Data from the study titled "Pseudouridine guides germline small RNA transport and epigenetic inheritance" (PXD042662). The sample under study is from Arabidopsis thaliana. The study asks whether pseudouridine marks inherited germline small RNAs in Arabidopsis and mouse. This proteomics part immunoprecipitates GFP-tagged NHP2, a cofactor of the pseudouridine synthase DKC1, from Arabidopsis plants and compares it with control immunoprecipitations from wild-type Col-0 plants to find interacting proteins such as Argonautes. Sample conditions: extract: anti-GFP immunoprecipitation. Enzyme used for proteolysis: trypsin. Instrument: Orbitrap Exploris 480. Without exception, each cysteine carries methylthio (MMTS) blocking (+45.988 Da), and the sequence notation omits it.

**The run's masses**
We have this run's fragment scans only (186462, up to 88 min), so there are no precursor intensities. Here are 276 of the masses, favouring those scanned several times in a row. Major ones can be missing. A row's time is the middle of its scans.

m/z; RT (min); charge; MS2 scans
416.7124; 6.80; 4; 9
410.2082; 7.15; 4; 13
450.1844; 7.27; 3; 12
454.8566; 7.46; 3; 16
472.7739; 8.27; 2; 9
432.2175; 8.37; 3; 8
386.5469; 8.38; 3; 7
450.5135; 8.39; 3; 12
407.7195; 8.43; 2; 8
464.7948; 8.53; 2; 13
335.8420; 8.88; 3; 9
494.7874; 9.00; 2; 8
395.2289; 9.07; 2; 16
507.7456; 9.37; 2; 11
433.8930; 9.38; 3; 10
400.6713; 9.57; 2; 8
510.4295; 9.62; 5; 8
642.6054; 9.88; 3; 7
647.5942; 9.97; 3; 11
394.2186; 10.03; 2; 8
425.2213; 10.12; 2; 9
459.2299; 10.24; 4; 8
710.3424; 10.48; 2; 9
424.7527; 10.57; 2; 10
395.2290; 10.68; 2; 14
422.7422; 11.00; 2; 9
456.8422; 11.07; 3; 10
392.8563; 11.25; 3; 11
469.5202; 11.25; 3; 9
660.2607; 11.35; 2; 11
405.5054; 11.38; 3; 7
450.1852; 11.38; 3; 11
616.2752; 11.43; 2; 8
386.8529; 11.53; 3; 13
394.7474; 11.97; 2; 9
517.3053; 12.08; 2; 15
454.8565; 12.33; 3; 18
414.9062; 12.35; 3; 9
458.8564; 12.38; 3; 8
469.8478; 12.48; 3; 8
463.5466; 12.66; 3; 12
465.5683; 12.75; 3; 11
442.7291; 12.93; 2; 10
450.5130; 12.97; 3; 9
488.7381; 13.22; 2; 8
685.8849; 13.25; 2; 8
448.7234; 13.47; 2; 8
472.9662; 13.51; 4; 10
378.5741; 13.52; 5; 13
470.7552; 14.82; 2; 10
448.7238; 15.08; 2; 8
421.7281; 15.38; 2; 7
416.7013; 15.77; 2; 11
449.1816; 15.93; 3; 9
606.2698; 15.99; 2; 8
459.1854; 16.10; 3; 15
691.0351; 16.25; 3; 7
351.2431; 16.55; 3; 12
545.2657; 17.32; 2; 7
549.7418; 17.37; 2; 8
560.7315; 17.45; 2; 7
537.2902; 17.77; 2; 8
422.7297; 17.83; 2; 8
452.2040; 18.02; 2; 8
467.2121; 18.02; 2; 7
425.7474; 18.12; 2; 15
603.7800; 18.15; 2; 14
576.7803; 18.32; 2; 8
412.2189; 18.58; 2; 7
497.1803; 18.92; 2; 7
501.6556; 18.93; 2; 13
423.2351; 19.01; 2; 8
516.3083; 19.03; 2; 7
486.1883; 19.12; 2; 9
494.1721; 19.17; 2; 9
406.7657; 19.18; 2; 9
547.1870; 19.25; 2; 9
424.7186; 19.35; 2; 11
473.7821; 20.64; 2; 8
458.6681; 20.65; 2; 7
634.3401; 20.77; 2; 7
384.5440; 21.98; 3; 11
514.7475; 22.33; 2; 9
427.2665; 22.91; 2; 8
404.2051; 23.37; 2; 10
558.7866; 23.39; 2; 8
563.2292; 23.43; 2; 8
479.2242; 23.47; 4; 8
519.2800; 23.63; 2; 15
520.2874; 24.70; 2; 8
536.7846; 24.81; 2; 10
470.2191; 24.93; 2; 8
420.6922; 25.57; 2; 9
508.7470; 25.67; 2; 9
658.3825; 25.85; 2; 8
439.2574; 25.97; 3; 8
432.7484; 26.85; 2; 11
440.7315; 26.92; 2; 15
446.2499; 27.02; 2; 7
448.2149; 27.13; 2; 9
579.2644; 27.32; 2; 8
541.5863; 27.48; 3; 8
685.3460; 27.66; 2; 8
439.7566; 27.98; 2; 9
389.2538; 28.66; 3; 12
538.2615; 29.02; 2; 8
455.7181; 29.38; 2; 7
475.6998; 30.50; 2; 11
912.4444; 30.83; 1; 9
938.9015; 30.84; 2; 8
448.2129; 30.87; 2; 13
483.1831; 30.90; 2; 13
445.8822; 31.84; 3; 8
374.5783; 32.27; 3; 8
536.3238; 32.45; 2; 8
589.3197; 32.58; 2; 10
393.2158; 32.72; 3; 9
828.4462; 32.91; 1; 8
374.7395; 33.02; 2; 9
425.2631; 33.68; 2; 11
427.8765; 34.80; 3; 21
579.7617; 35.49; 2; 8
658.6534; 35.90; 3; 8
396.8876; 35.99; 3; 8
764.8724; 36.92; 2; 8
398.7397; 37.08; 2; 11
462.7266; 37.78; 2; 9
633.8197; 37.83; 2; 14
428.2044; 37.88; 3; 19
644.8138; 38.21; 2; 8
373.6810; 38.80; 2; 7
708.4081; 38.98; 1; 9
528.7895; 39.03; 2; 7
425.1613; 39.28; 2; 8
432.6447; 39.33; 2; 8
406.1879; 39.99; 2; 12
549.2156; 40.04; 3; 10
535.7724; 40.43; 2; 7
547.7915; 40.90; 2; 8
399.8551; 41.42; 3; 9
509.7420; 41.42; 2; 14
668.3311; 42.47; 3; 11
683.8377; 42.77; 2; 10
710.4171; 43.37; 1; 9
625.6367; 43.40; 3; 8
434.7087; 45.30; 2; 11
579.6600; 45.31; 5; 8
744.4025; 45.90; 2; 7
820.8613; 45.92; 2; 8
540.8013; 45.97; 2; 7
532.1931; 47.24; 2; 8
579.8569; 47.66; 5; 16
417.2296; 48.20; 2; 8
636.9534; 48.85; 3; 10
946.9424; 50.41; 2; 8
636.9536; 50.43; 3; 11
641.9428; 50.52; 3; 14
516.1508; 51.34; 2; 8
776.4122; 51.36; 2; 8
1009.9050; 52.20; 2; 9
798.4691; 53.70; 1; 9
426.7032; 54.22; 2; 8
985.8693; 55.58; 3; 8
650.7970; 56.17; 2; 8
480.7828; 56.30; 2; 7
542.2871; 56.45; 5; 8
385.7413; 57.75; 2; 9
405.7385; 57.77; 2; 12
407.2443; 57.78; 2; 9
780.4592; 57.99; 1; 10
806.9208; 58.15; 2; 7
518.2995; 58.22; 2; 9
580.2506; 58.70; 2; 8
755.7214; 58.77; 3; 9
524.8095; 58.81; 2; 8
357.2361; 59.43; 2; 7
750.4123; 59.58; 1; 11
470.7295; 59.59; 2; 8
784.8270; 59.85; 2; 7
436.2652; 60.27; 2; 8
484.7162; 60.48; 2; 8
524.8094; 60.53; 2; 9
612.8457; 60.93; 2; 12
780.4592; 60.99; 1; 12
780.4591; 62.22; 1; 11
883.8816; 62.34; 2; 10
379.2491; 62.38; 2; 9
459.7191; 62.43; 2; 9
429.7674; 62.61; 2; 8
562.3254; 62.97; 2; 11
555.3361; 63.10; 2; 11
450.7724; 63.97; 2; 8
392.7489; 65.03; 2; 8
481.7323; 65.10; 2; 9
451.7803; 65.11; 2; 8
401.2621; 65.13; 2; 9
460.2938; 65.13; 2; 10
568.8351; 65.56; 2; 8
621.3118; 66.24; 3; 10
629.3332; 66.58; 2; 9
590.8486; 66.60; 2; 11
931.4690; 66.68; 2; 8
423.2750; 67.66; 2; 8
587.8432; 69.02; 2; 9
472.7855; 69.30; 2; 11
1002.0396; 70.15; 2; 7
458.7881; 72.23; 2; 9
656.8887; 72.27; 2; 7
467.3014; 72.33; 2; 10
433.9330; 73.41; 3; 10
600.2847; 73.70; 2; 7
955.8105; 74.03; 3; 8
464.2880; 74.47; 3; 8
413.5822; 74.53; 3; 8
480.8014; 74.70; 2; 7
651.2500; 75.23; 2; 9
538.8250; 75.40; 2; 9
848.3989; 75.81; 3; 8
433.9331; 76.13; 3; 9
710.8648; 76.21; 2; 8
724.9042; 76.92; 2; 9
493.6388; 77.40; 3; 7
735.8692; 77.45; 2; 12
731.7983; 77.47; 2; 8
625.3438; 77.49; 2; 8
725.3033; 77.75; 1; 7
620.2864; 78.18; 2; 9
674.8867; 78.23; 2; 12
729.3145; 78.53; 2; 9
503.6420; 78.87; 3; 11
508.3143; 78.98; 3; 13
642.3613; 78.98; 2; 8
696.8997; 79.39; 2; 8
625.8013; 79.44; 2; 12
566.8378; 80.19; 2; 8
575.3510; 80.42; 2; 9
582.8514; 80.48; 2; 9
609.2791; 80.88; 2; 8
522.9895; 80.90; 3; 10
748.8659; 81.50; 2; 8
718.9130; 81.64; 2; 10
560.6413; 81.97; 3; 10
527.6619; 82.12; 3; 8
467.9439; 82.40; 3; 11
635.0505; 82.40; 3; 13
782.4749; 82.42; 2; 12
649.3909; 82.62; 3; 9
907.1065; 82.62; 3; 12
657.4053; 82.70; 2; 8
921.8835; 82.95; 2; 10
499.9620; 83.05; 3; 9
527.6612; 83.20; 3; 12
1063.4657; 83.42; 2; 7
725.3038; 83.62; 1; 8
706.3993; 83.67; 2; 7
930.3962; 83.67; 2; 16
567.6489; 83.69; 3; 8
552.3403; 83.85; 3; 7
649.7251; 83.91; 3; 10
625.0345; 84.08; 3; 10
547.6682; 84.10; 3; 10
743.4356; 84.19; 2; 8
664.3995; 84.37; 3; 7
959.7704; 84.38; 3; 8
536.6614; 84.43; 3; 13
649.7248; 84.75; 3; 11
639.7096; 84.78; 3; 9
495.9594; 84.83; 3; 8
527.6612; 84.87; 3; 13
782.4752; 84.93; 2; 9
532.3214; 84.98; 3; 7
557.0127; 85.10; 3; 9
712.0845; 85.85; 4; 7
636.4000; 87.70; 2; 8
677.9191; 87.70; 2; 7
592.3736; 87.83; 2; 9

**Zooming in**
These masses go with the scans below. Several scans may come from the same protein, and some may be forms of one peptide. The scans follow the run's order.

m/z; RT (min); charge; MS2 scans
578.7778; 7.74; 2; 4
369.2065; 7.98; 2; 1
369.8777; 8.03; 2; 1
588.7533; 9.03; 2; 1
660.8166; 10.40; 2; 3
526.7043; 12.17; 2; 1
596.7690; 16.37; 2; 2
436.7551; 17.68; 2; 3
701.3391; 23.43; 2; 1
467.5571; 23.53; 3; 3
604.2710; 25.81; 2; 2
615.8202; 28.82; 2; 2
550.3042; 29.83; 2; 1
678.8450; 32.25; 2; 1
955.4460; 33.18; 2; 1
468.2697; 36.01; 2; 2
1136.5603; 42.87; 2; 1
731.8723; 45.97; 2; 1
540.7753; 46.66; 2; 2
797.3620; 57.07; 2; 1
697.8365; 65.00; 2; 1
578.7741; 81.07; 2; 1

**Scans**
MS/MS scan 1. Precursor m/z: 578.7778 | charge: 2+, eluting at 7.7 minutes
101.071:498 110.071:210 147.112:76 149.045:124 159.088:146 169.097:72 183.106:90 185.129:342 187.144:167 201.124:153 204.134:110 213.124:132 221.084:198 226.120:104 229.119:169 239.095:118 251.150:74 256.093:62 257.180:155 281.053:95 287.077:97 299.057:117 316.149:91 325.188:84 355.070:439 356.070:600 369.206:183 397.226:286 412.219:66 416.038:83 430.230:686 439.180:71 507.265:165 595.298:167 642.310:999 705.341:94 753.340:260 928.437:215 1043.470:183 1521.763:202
Fragment ions: 101.071 imm Q | 147.112 y_1 | 201.124 a_2 | 204.134 y_2 | 229.119 b_2 | 316.149 b_3 | 412.219 y_4-H2O | 430.230 y_4 | 439.180 int. PDPE | 642.310 y_6 | 753.340 y_7-NH3 | 928.437 y_9 | 1043.470 y_10
Best candidate: LDSAQPDPEGK
Posterior probability: 0.99

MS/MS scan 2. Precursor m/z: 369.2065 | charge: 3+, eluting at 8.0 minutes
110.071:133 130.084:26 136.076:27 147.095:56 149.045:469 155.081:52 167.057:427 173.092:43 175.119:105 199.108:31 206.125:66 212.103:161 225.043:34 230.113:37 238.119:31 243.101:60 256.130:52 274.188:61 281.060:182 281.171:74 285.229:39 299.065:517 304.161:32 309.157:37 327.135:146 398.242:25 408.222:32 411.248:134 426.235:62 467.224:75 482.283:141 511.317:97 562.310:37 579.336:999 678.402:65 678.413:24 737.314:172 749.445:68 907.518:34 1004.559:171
Fragment ions: 110.071 imm H | 155.081 int. PG | 173.092 int. TA | 175.119 y_1 | 199.108 b_2 | 206.125 y_3^2 | 212.103 int. GTA-H2O | 230.113 int. GTA | 238.119 b_3-H2O | 256.130 b_3 | 274.188 y_2 | 411.248 y_3 | 426.235 int. PGTAV | 482.283 y_4 | 562.310 y_5-NH3 | 579.336 y_5 | 678.402 y_6 | 749.445 y_7 | 907.518 y_9 | 1004.559 y_10
Best candidate: TPGTAVPAHVR
Posterior probability: 0.90

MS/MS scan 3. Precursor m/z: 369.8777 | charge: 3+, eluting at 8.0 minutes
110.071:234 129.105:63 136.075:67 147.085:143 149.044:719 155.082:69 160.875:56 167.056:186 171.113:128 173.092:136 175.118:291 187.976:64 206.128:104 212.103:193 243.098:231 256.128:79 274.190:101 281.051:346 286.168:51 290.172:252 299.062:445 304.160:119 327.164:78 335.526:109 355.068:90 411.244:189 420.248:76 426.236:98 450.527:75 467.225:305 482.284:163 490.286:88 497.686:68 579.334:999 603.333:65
Fragment ions: 110.071 imm H | 171.113 a_2 | 175.118 y_1 | 206.128 y_3^2 | 256.128 b_3 | 274.190 y_2 | 290.172 y_5^2 | 327.164 int. PGTA | 335.526 y_10^3 | 411.244 y_3 | 426.236 int. PGTAV | 482.284 y_4 | 579.334 y_5
Best candidate: TPGTAVPAHVR isolated at M+2
Posterior probability: 0.99

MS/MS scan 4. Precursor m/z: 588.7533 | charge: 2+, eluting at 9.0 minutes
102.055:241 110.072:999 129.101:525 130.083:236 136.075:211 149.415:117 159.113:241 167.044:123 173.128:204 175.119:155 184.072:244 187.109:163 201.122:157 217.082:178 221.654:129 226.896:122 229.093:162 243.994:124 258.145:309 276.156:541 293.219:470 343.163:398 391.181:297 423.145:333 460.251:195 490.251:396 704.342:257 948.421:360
Fragment ions: 102.055 imm E | 129.101 y_1-H2O | 229.093 b_2 | 258.145 y_2-H2O | 276.156 y_2 | 391.181 y_3 | 490.251 y_4 | 704.342 y_6 | 948.421 y_8
Best candidate: NNDEDVVDEK
Posterior probability: 0.99

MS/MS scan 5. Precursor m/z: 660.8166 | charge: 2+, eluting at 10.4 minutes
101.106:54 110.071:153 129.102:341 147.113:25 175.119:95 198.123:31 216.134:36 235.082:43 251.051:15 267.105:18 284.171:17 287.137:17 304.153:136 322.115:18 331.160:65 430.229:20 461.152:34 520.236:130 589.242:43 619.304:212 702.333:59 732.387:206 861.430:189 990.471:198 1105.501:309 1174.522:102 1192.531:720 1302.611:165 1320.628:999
Fragment ions: 101.106 a_1 | 175.119 y_1 | 198.123 b_2-H2O | 216.134 b_2 | 287.137 y_2-NH3 | 331.160 b_3 | 461.152 int. SDEE | 520.236 y_4 | 589.242 b_5 | 619.304 y_5 | 702.333 b_6 | 732.387 y_6 | 861.430 y_7 | 990.471 y_8 | 1105.501 y_9 | 1174.522 y_10-H2O | 1192.531 y_10 | 1320.628 p
Best candidate: KSDEEIVSEER
Posterior probability: 0.99

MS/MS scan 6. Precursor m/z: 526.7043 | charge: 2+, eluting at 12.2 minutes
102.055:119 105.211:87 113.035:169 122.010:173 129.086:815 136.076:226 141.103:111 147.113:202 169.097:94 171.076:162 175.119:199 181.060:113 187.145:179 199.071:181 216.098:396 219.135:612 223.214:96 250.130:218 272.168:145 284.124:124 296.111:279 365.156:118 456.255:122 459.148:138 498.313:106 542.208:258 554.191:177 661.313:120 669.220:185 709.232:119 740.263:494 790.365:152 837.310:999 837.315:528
Fragment ions: 102.055 imm E | 147.113 y_1 | 199.071 b_2-NH3 | 216.098 b_2 | 284.124 int. PAD | 296.111 y_2 | 542.208 int. PADEE | 554.191 y_4 | 669.220 y_5 | 740.263 y_6 | 837.310 y_7
Best candidate: TNPADEECK
Posterior probability: 0.99

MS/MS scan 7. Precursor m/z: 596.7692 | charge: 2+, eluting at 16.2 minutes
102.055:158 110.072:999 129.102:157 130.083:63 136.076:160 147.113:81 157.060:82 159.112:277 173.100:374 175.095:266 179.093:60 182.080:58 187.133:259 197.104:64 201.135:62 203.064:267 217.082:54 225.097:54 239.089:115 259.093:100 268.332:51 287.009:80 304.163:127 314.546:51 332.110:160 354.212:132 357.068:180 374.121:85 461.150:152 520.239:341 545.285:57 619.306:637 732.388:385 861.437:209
Relative to scan 5, the neutral mass is about 128.09 Da lighter. Shared peaks include scan 5's y_4, y_5, y_6 and y_7. Shifted by that mass: scan 5's b_3 to 203.064 (b_2 here), b_5 to 461.150 (b_4 here).
Fragment ions: 102.055 imm E | 203.064 b_2 | 304.163 y_2 | 332.110 b_3 | 374.121 int. DEE | 461.150 b_4 | 520.239 y_4 | 619.306 y_5 | 732.388 y_6 | 861.437 y_7
Best candidate: SDEEIVSEER
Posterior probability: 0.99

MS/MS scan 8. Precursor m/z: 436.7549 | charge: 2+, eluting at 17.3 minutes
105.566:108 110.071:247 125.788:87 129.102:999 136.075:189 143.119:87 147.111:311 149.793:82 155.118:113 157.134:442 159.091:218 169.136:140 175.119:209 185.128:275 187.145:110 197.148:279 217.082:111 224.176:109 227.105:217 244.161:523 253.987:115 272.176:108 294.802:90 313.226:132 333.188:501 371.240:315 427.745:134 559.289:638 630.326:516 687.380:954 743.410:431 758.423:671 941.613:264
Fragment ions: 129.102 y_1-H2O | 147.111 y_1 | 159.091 imm W | 224.176 b_2-H2O | 313.226 b_3 | 333.188 y_2 | 427.745 p-NH3^2 | 559.289 y_4 | 630.326 y_5 | 743.410 y_6
Best candidate: KLAPEWK isolated at M+1
Posterior probability: 0.99

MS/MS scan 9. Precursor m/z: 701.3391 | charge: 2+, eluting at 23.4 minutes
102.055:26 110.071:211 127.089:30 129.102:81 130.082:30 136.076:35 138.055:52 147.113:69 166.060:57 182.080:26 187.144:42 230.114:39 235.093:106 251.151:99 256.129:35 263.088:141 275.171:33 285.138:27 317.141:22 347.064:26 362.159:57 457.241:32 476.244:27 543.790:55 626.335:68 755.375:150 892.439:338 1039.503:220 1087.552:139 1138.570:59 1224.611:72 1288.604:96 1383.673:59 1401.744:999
Fragment ions: 102.055 imm E | 110.071 imm H | 235.093 a_2 | 263.088 b_2 | 362.159 b_3 | 626.335 y_5 | 755.375 y_6 | 892.439 y_7 | 1039.503 y_8 | 1138.570 y_9
Best candidate: CIVFHEVQHSR isolated at M+1
Posterior probability: 0.90

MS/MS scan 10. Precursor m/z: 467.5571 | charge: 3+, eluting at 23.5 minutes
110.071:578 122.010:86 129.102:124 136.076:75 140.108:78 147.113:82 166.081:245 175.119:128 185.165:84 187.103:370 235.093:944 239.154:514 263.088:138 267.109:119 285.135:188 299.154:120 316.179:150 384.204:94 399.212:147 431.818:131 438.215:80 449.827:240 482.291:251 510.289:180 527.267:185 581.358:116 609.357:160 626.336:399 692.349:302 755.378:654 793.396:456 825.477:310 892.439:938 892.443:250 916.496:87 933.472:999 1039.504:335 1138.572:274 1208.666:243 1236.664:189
Fragment ions: 110.071 imm H | 122.010 a_1 | 175.119 y_1 | 235.093 a_2 | 263.088 b_2 | 267.109 int. HE | 285.135 int. FH | 384.204 int. VFH | 399.212 y_3 | 438.215 y_7-NH3^2 | 527.267 y_4 | 626.336 y_5 | 755.378 y_6 | 892.439 y_7 | 1039.504 y_8 | 1138.572 y_9
Best candidate: CIVFHEVQHSR
Posterior probability: 0.99

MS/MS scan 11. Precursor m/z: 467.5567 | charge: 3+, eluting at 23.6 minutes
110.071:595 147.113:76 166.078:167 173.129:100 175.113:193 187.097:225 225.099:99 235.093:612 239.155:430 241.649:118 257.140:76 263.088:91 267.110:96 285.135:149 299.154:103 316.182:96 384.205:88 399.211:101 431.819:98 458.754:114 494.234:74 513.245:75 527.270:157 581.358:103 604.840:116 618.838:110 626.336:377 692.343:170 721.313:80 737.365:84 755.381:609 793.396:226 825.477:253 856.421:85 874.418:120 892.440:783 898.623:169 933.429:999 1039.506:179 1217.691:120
Same precursor as scan 10 and at about the same time. Shared peaks include scan 10's b_2, y_3, y_4, y_5, y_6, y_7 and y_8.
Fragment ions: 110.071 imm H | 225.099 int. HS | 235.093 a_2 | 257.140 int. FH-CO | 263.088 b_2 | 267.110 int. HE | 285.135 int. FH | 384.205 int. VFH | 399.211 y_3 | 494.234 int. HEVQ | 513.245 int. VFHE | 527.270 y_4 | 626.336 y_5 | 737.365 y_6-H2O | 755.381 y_6 | 892.440 y_7 | 1039.506 y_8
Best candidate: CIVFHEVQHSR
Posterior probability: 0.99

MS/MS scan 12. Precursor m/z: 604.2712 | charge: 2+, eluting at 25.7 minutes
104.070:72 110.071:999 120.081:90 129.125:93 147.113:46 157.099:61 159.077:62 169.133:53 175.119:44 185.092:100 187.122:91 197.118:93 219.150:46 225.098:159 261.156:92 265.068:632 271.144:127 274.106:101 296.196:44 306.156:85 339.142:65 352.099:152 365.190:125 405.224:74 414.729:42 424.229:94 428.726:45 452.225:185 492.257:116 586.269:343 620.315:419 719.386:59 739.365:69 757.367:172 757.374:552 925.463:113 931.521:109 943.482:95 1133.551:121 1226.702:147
Fragment ions: 110.071 imm H | 157.099 int. SP-CO | 185.092 int. SP | 225.098 b_2 | 265.068 y_2 | 306.156 int. PAH | 339.142 b_3 | 352.099 y_3 | 405.224 int. PAHV | 424.229 a_4 | 428.726 b_8^2 | 452.225 b_4 | 492.257 int. PAHVS | 620.315 b_6 | 739.365 b_7-H2O | 757.374 b_7 | 925.463 b_9-H2O | 943.482 b_9
Best candidate: HSNIPAHVSPC
Posterior probability: 0.99

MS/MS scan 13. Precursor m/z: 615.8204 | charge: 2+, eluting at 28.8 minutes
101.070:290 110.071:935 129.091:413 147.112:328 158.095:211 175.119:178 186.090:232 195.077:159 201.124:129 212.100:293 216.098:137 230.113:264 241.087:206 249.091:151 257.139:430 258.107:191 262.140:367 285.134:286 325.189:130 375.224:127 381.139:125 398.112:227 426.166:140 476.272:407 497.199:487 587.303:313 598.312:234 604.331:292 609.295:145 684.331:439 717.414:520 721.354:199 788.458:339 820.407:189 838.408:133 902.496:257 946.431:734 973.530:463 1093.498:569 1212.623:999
Fragment ions: 101.070 a_1 | 147.112 y_1 | 230.113 a_2 | 258.107 b_2 | 262.140 y_2 | 375.224 y_3 | 426.166 b_4-NH3 | 476.272 y_4 | 497.199 b_5-NH3 | 587.303 y_5-NH3 | 604.331 y_5 | 609.295 b_6-H2O | 717.414 y_6 | 788.458 y_7 | 838.408 b_8-H2O | 902.496 y_8 | 973.530 y_9
Best candidate: QEANALQTLDK
Posterior probability: 0.99

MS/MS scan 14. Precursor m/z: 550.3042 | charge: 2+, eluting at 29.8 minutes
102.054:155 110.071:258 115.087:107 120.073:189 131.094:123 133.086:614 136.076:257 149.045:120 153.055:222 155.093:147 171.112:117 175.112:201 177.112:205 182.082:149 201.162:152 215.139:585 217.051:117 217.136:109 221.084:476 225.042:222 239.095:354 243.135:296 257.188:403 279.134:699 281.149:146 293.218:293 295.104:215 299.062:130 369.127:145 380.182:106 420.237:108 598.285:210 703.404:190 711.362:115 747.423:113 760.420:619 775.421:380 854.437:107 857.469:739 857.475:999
Fragment ions: 102.054 imm E | 215.139 a_2 | 243.135 b_2 | 420.237 y_8-H2O^2 | 598.285 int. PGSDLQ | 703.404 y_6 | 760.420 y_7 | 857.475 y_8
Best candidate: IEPGSDLQIK
Posterior probability: 0.50

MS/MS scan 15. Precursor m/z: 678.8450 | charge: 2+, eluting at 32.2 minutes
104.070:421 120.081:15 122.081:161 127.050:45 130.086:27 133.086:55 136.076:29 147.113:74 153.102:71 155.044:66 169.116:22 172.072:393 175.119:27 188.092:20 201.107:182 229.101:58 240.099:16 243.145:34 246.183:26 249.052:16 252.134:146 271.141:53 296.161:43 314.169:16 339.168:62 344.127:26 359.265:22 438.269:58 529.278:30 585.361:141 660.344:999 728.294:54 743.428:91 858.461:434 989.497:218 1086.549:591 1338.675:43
Fragment ions: 130.086 y_1-NH3 | 147.113 y_1 | 155.044 b_2-NH3 | 172.072 b_2 | 201.107 int. PM-CO | 229.101 int. PM | 243.145 a_3 | 246.183 y_2 | 271.141 b_3 | 344.127 int. PMN[+0.9840] | 359.265 y_3 | 585.361 y_5 | 743.428 y_7 | 858.461 y_8 | 989.497 y_9 | 1086.549 y_10
Best candidate: GNVPMN[+0.9840]GTPEIVK
Posterior probability: 0.99

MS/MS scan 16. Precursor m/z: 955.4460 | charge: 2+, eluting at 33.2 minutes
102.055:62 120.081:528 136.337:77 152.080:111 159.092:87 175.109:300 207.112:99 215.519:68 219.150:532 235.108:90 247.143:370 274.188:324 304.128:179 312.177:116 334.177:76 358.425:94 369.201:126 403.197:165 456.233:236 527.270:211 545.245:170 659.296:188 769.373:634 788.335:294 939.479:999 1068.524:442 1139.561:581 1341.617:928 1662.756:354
Fragment ions: 102.055 imm E | 120.081 imm F | 207.112 int. SF-CO | 219.150 a_2 | 235.108 int. SF | 247.143 b_2 | 312.177 y_2 | 334.177 b_3 | 369.201 y_3 | 403.197 b_4-H2O | 456.233 y_4 | 527.270 y_5 | 769.373 y_7 | 939.479 y_9 | 1068.524 y_10 | 1139.561 y_11 | 1341.617 y_13 | 1662.756 y_16
Best candidate: FVSSFSDAEGINQASGHR isolated at M+1
Posterior probability: 0.99

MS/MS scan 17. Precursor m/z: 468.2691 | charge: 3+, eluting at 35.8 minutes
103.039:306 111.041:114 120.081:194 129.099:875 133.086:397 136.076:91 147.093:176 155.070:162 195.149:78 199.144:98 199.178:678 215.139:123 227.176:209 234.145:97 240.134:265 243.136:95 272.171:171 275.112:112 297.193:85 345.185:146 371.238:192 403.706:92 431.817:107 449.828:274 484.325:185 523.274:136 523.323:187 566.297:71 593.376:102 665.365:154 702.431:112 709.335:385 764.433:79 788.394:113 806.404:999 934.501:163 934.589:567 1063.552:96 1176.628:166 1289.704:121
Fragment ions: 227.176 b_2 | 234.145 y_2 | 403.706 y_7^2 | 523.274 y_5 | 788.394 y_7-H2O | 806.404 y_7 | 934.501 y_8 | 1063.552 y_9 | 1176.628 y_10 | 1289.704 y_11
Best candidate: ILLEKPWTSTSK
Posterior probability: 0.99

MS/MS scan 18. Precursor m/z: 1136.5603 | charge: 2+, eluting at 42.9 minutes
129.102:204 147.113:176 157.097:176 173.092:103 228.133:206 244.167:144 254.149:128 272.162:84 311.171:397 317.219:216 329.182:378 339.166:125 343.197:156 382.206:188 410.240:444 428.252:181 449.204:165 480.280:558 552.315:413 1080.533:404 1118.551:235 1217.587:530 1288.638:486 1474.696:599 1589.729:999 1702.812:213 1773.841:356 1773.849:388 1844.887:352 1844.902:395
Fragment ions: 129.102 a_2 | 147.113 y_1 | 157.097 b_2 | 173.092 int. AT | 228.133 b_3 | 254.149 int. VAT-H2O | 272.162 int. VAT | 311.171 b_4-H2O | 317.219 y_3 | 329.182 b_4 | 343.197 int. ATVA | 410.240 b_5-H2O | 428.252 b_5 | 449.204 int. DYGI | 480.280 y_4 | 552.315 b_7-H2O | 1080.533 y_10 | 1217.587 y_11 | 1288.638 y_12 | 1474.696 y_14 | 1589.729 y_15 | 1702.812 y_16 | 1773.841 y_17 | 1844.887 y_18
Best candidate: GVATVAAIDADAHQSAAQDYGIK
Posterior probability: 0.99

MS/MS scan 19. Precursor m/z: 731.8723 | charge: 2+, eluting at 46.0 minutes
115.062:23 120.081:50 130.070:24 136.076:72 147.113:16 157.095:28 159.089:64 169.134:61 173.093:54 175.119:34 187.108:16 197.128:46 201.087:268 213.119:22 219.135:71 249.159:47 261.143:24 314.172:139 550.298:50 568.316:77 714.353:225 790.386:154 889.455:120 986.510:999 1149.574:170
Fragment ions: 136.076 imm Y | 169.134 int. PV-CO | 173.093 a_2 | 175.119 y_1 | 197.128 int. PV | 201.087 b_2 | 314.172 b_3 | 790.386 y_6 | 889.455 y_7 | 986.510 y_8 | 1149.574 y_9
Best candidate: AEIYPVMQNEIR
Posterior probability: 0.99

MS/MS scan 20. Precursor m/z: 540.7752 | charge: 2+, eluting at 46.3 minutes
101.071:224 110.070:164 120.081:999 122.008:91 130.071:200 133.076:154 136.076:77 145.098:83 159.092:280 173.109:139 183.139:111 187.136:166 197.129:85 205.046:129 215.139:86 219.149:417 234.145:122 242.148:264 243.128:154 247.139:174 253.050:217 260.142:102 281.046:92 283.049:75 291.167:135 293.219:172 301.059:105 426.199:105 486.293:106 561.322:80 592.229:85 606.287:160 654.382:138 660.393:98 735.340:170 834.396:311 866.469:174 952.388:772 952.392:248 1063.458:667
Fragment ions: 120.081 imm F | 159.092 imm W | 219.149 a_2 | 247.139 b_2 | 291.167 y_3 | 606.287 y_5 | 735.340 y_6 | 834.396 y_7
Best candidate: FVVEWESGK
Posterior probability: 0.90

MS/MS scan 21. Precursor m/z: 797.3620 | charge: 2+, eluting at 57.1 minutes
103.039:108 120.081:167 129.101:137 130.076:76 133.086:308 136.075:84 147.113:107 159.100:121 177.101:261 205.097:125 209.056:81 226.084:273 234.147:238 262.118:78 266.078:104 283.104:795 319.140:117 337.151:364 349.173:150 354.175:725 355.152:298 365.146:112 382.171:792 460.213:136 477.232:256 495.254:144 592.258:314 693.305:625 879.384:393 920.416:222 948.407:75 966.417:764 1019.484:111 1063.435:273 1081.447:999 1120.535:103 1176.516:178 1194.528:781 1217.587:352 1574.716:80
Fragment ions: 120.081 imm F | 129.101 y_1-H2O | 136.075 imm Y | 147.113 y_1 | 177.101 a_2 | 205.097 b_2 | 262.118 b_3 | 920.416 y_7 | 1019.484 y_8 | 1120.535 y_9 | 1217.587 y_10
Best candidate: GFGDPTVFDNAYYK
Posterior probability: 0.90

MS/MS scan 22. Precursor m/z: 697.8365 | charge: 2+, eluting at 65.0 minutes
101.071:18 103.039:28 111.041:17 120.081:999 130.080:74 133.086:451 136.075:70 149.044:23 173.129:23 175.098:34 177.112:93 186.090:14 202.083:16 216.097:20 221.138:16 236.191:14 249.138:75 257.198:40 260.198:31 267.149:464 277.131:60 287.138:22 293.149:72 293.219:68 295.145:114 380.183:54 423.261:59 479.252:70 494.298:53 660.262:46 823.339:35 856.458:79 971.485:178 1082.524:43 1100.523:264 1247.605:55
Fragment ions: 120.081 imm F | 136.075 imm Y | 186.090 int. NA | 216.097 int. TN | 260.198 y_2 | 267.149 a_2 | 277.131 b_2-H2O | 287.138 int. TNA | 295.145 b_2 | 423.261 y_3 | 494.298 y_4 | 856.458 y_7 | 971.485 y_8 | 1082.524 y_9-H2O | 1100.523 y_9 | 1247.605 y_10
Best candidate: FFEDFTNAYIK
Posterior probability: 0.99

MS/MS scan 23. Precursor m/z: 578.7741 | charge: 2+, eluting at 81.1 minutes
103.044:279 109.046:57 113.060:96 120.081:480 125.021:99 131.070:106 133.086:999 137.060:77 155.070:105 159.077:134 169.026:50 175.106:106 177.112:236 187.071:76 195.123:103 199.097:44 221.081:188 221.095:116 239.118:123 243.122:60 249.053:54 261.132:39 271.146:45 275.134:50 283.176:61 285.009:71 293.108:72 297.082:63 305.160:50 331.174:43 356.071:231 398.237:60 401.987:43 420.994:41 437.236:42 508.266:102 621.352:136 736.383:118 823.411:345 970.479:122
Fragment ions: 120.081 imm F | 159.077 a_2 | 187.071 b_2 | 305.160 y_2-NH3 | 508.266 y_3 | 621.352 y_4 | 736.383 y_5 | 823.411 y_6 | 970.479 y_7
Best candidate: DAFSDIWFR
Posterior probability: 0.99

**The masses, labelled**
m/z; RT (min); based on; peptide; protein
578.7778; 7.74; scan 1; LDSAQPDPEGK; APX6
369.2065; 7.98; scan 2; TPGTAVPAHVR; MED14
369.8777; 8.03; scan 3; TPGTAVPAHVR isolated at M+2; MED14
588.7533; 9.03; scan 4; NNDEDVVDEK; MGO3.1
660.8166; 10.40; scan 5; KSDEEIVSEER; MGO3.1
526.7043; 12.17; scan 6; TNPADEECK; GAPB
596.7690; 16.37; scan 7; SDEEIVSEER; MGO3.1
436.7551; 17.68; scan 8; KLAPEWK isolated at M+1; PDIL2-3 (or a close relative)
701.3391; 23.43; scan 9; CIVFHEVQHSR isolated at M+1; TIF3C1
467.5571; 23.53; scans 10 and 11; CIVFHEVQHSR; TIF3C1
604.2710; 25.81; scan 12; HSNIPAHVSPC; RPS11A (or a close relative)
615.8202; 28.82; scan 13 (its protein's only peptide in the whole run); QEANALQTLDK; VPS32.2 (rests on one peptide)
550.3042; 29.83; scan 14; IEPGSDLQIK (only a guess); MED14, if the peptide is right
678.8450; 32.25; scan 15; GNVPMN[+0.9840]GTPEIVK; PDIL2-3
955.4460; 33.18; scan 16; FVSSFSDAEGINQASGHR isolated at M+1; MED14
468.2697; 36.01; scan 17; ILLEKPWTSTSK; APX6
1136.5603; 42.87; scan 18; GVATVAAIDADAHQSAAQDYGIK; PDIL2-3
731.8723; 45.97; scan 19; AEIYPVMQNEIR; APX6
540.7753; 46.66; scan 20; FVVEWESGK; MED14
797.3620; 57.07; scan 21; GFGDPTVFDNAYYK; APX6
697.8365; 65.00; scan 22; FFEDFTNAYIK; APX6
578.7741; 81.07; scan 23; DAFSDIWFR; MED14

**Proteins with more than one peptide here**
- Scans 1, 17, 19, 21 and 22: 5 peptides of Putative L-ascorbate peroxidase 6 (APX6, Q8GY91). These scans cover residues 95-106, 202-212, 250-275 and 308-318 of its 329 residues.
- Scans 2, 3, 16, 20 and 23: 4 peptides of Mediator of RNA polymerase II transcription subunit 14 (MED14, Q9SR02). These scans cover residues 600-617, 896-904, 1069-1077 and 1347-1357 of its 1703 residues. Scan 14 may belong here too.
- Scans 4, 5 and 7: 3 peptides of Uncharacterized protein (MGO3.1, Q9LVH1). These scans cover residues 193-202 and 252-262 of its 292 residues.
- Scans 8, 15 and 18: 3 peptides of Protein disulfide-isomerase 2-3 (PDIL2-3, O48773). These scans cover residues 79-101, 197-203 and 393-405 of its 440 residues. 1 of the peptides could also come from a close relative.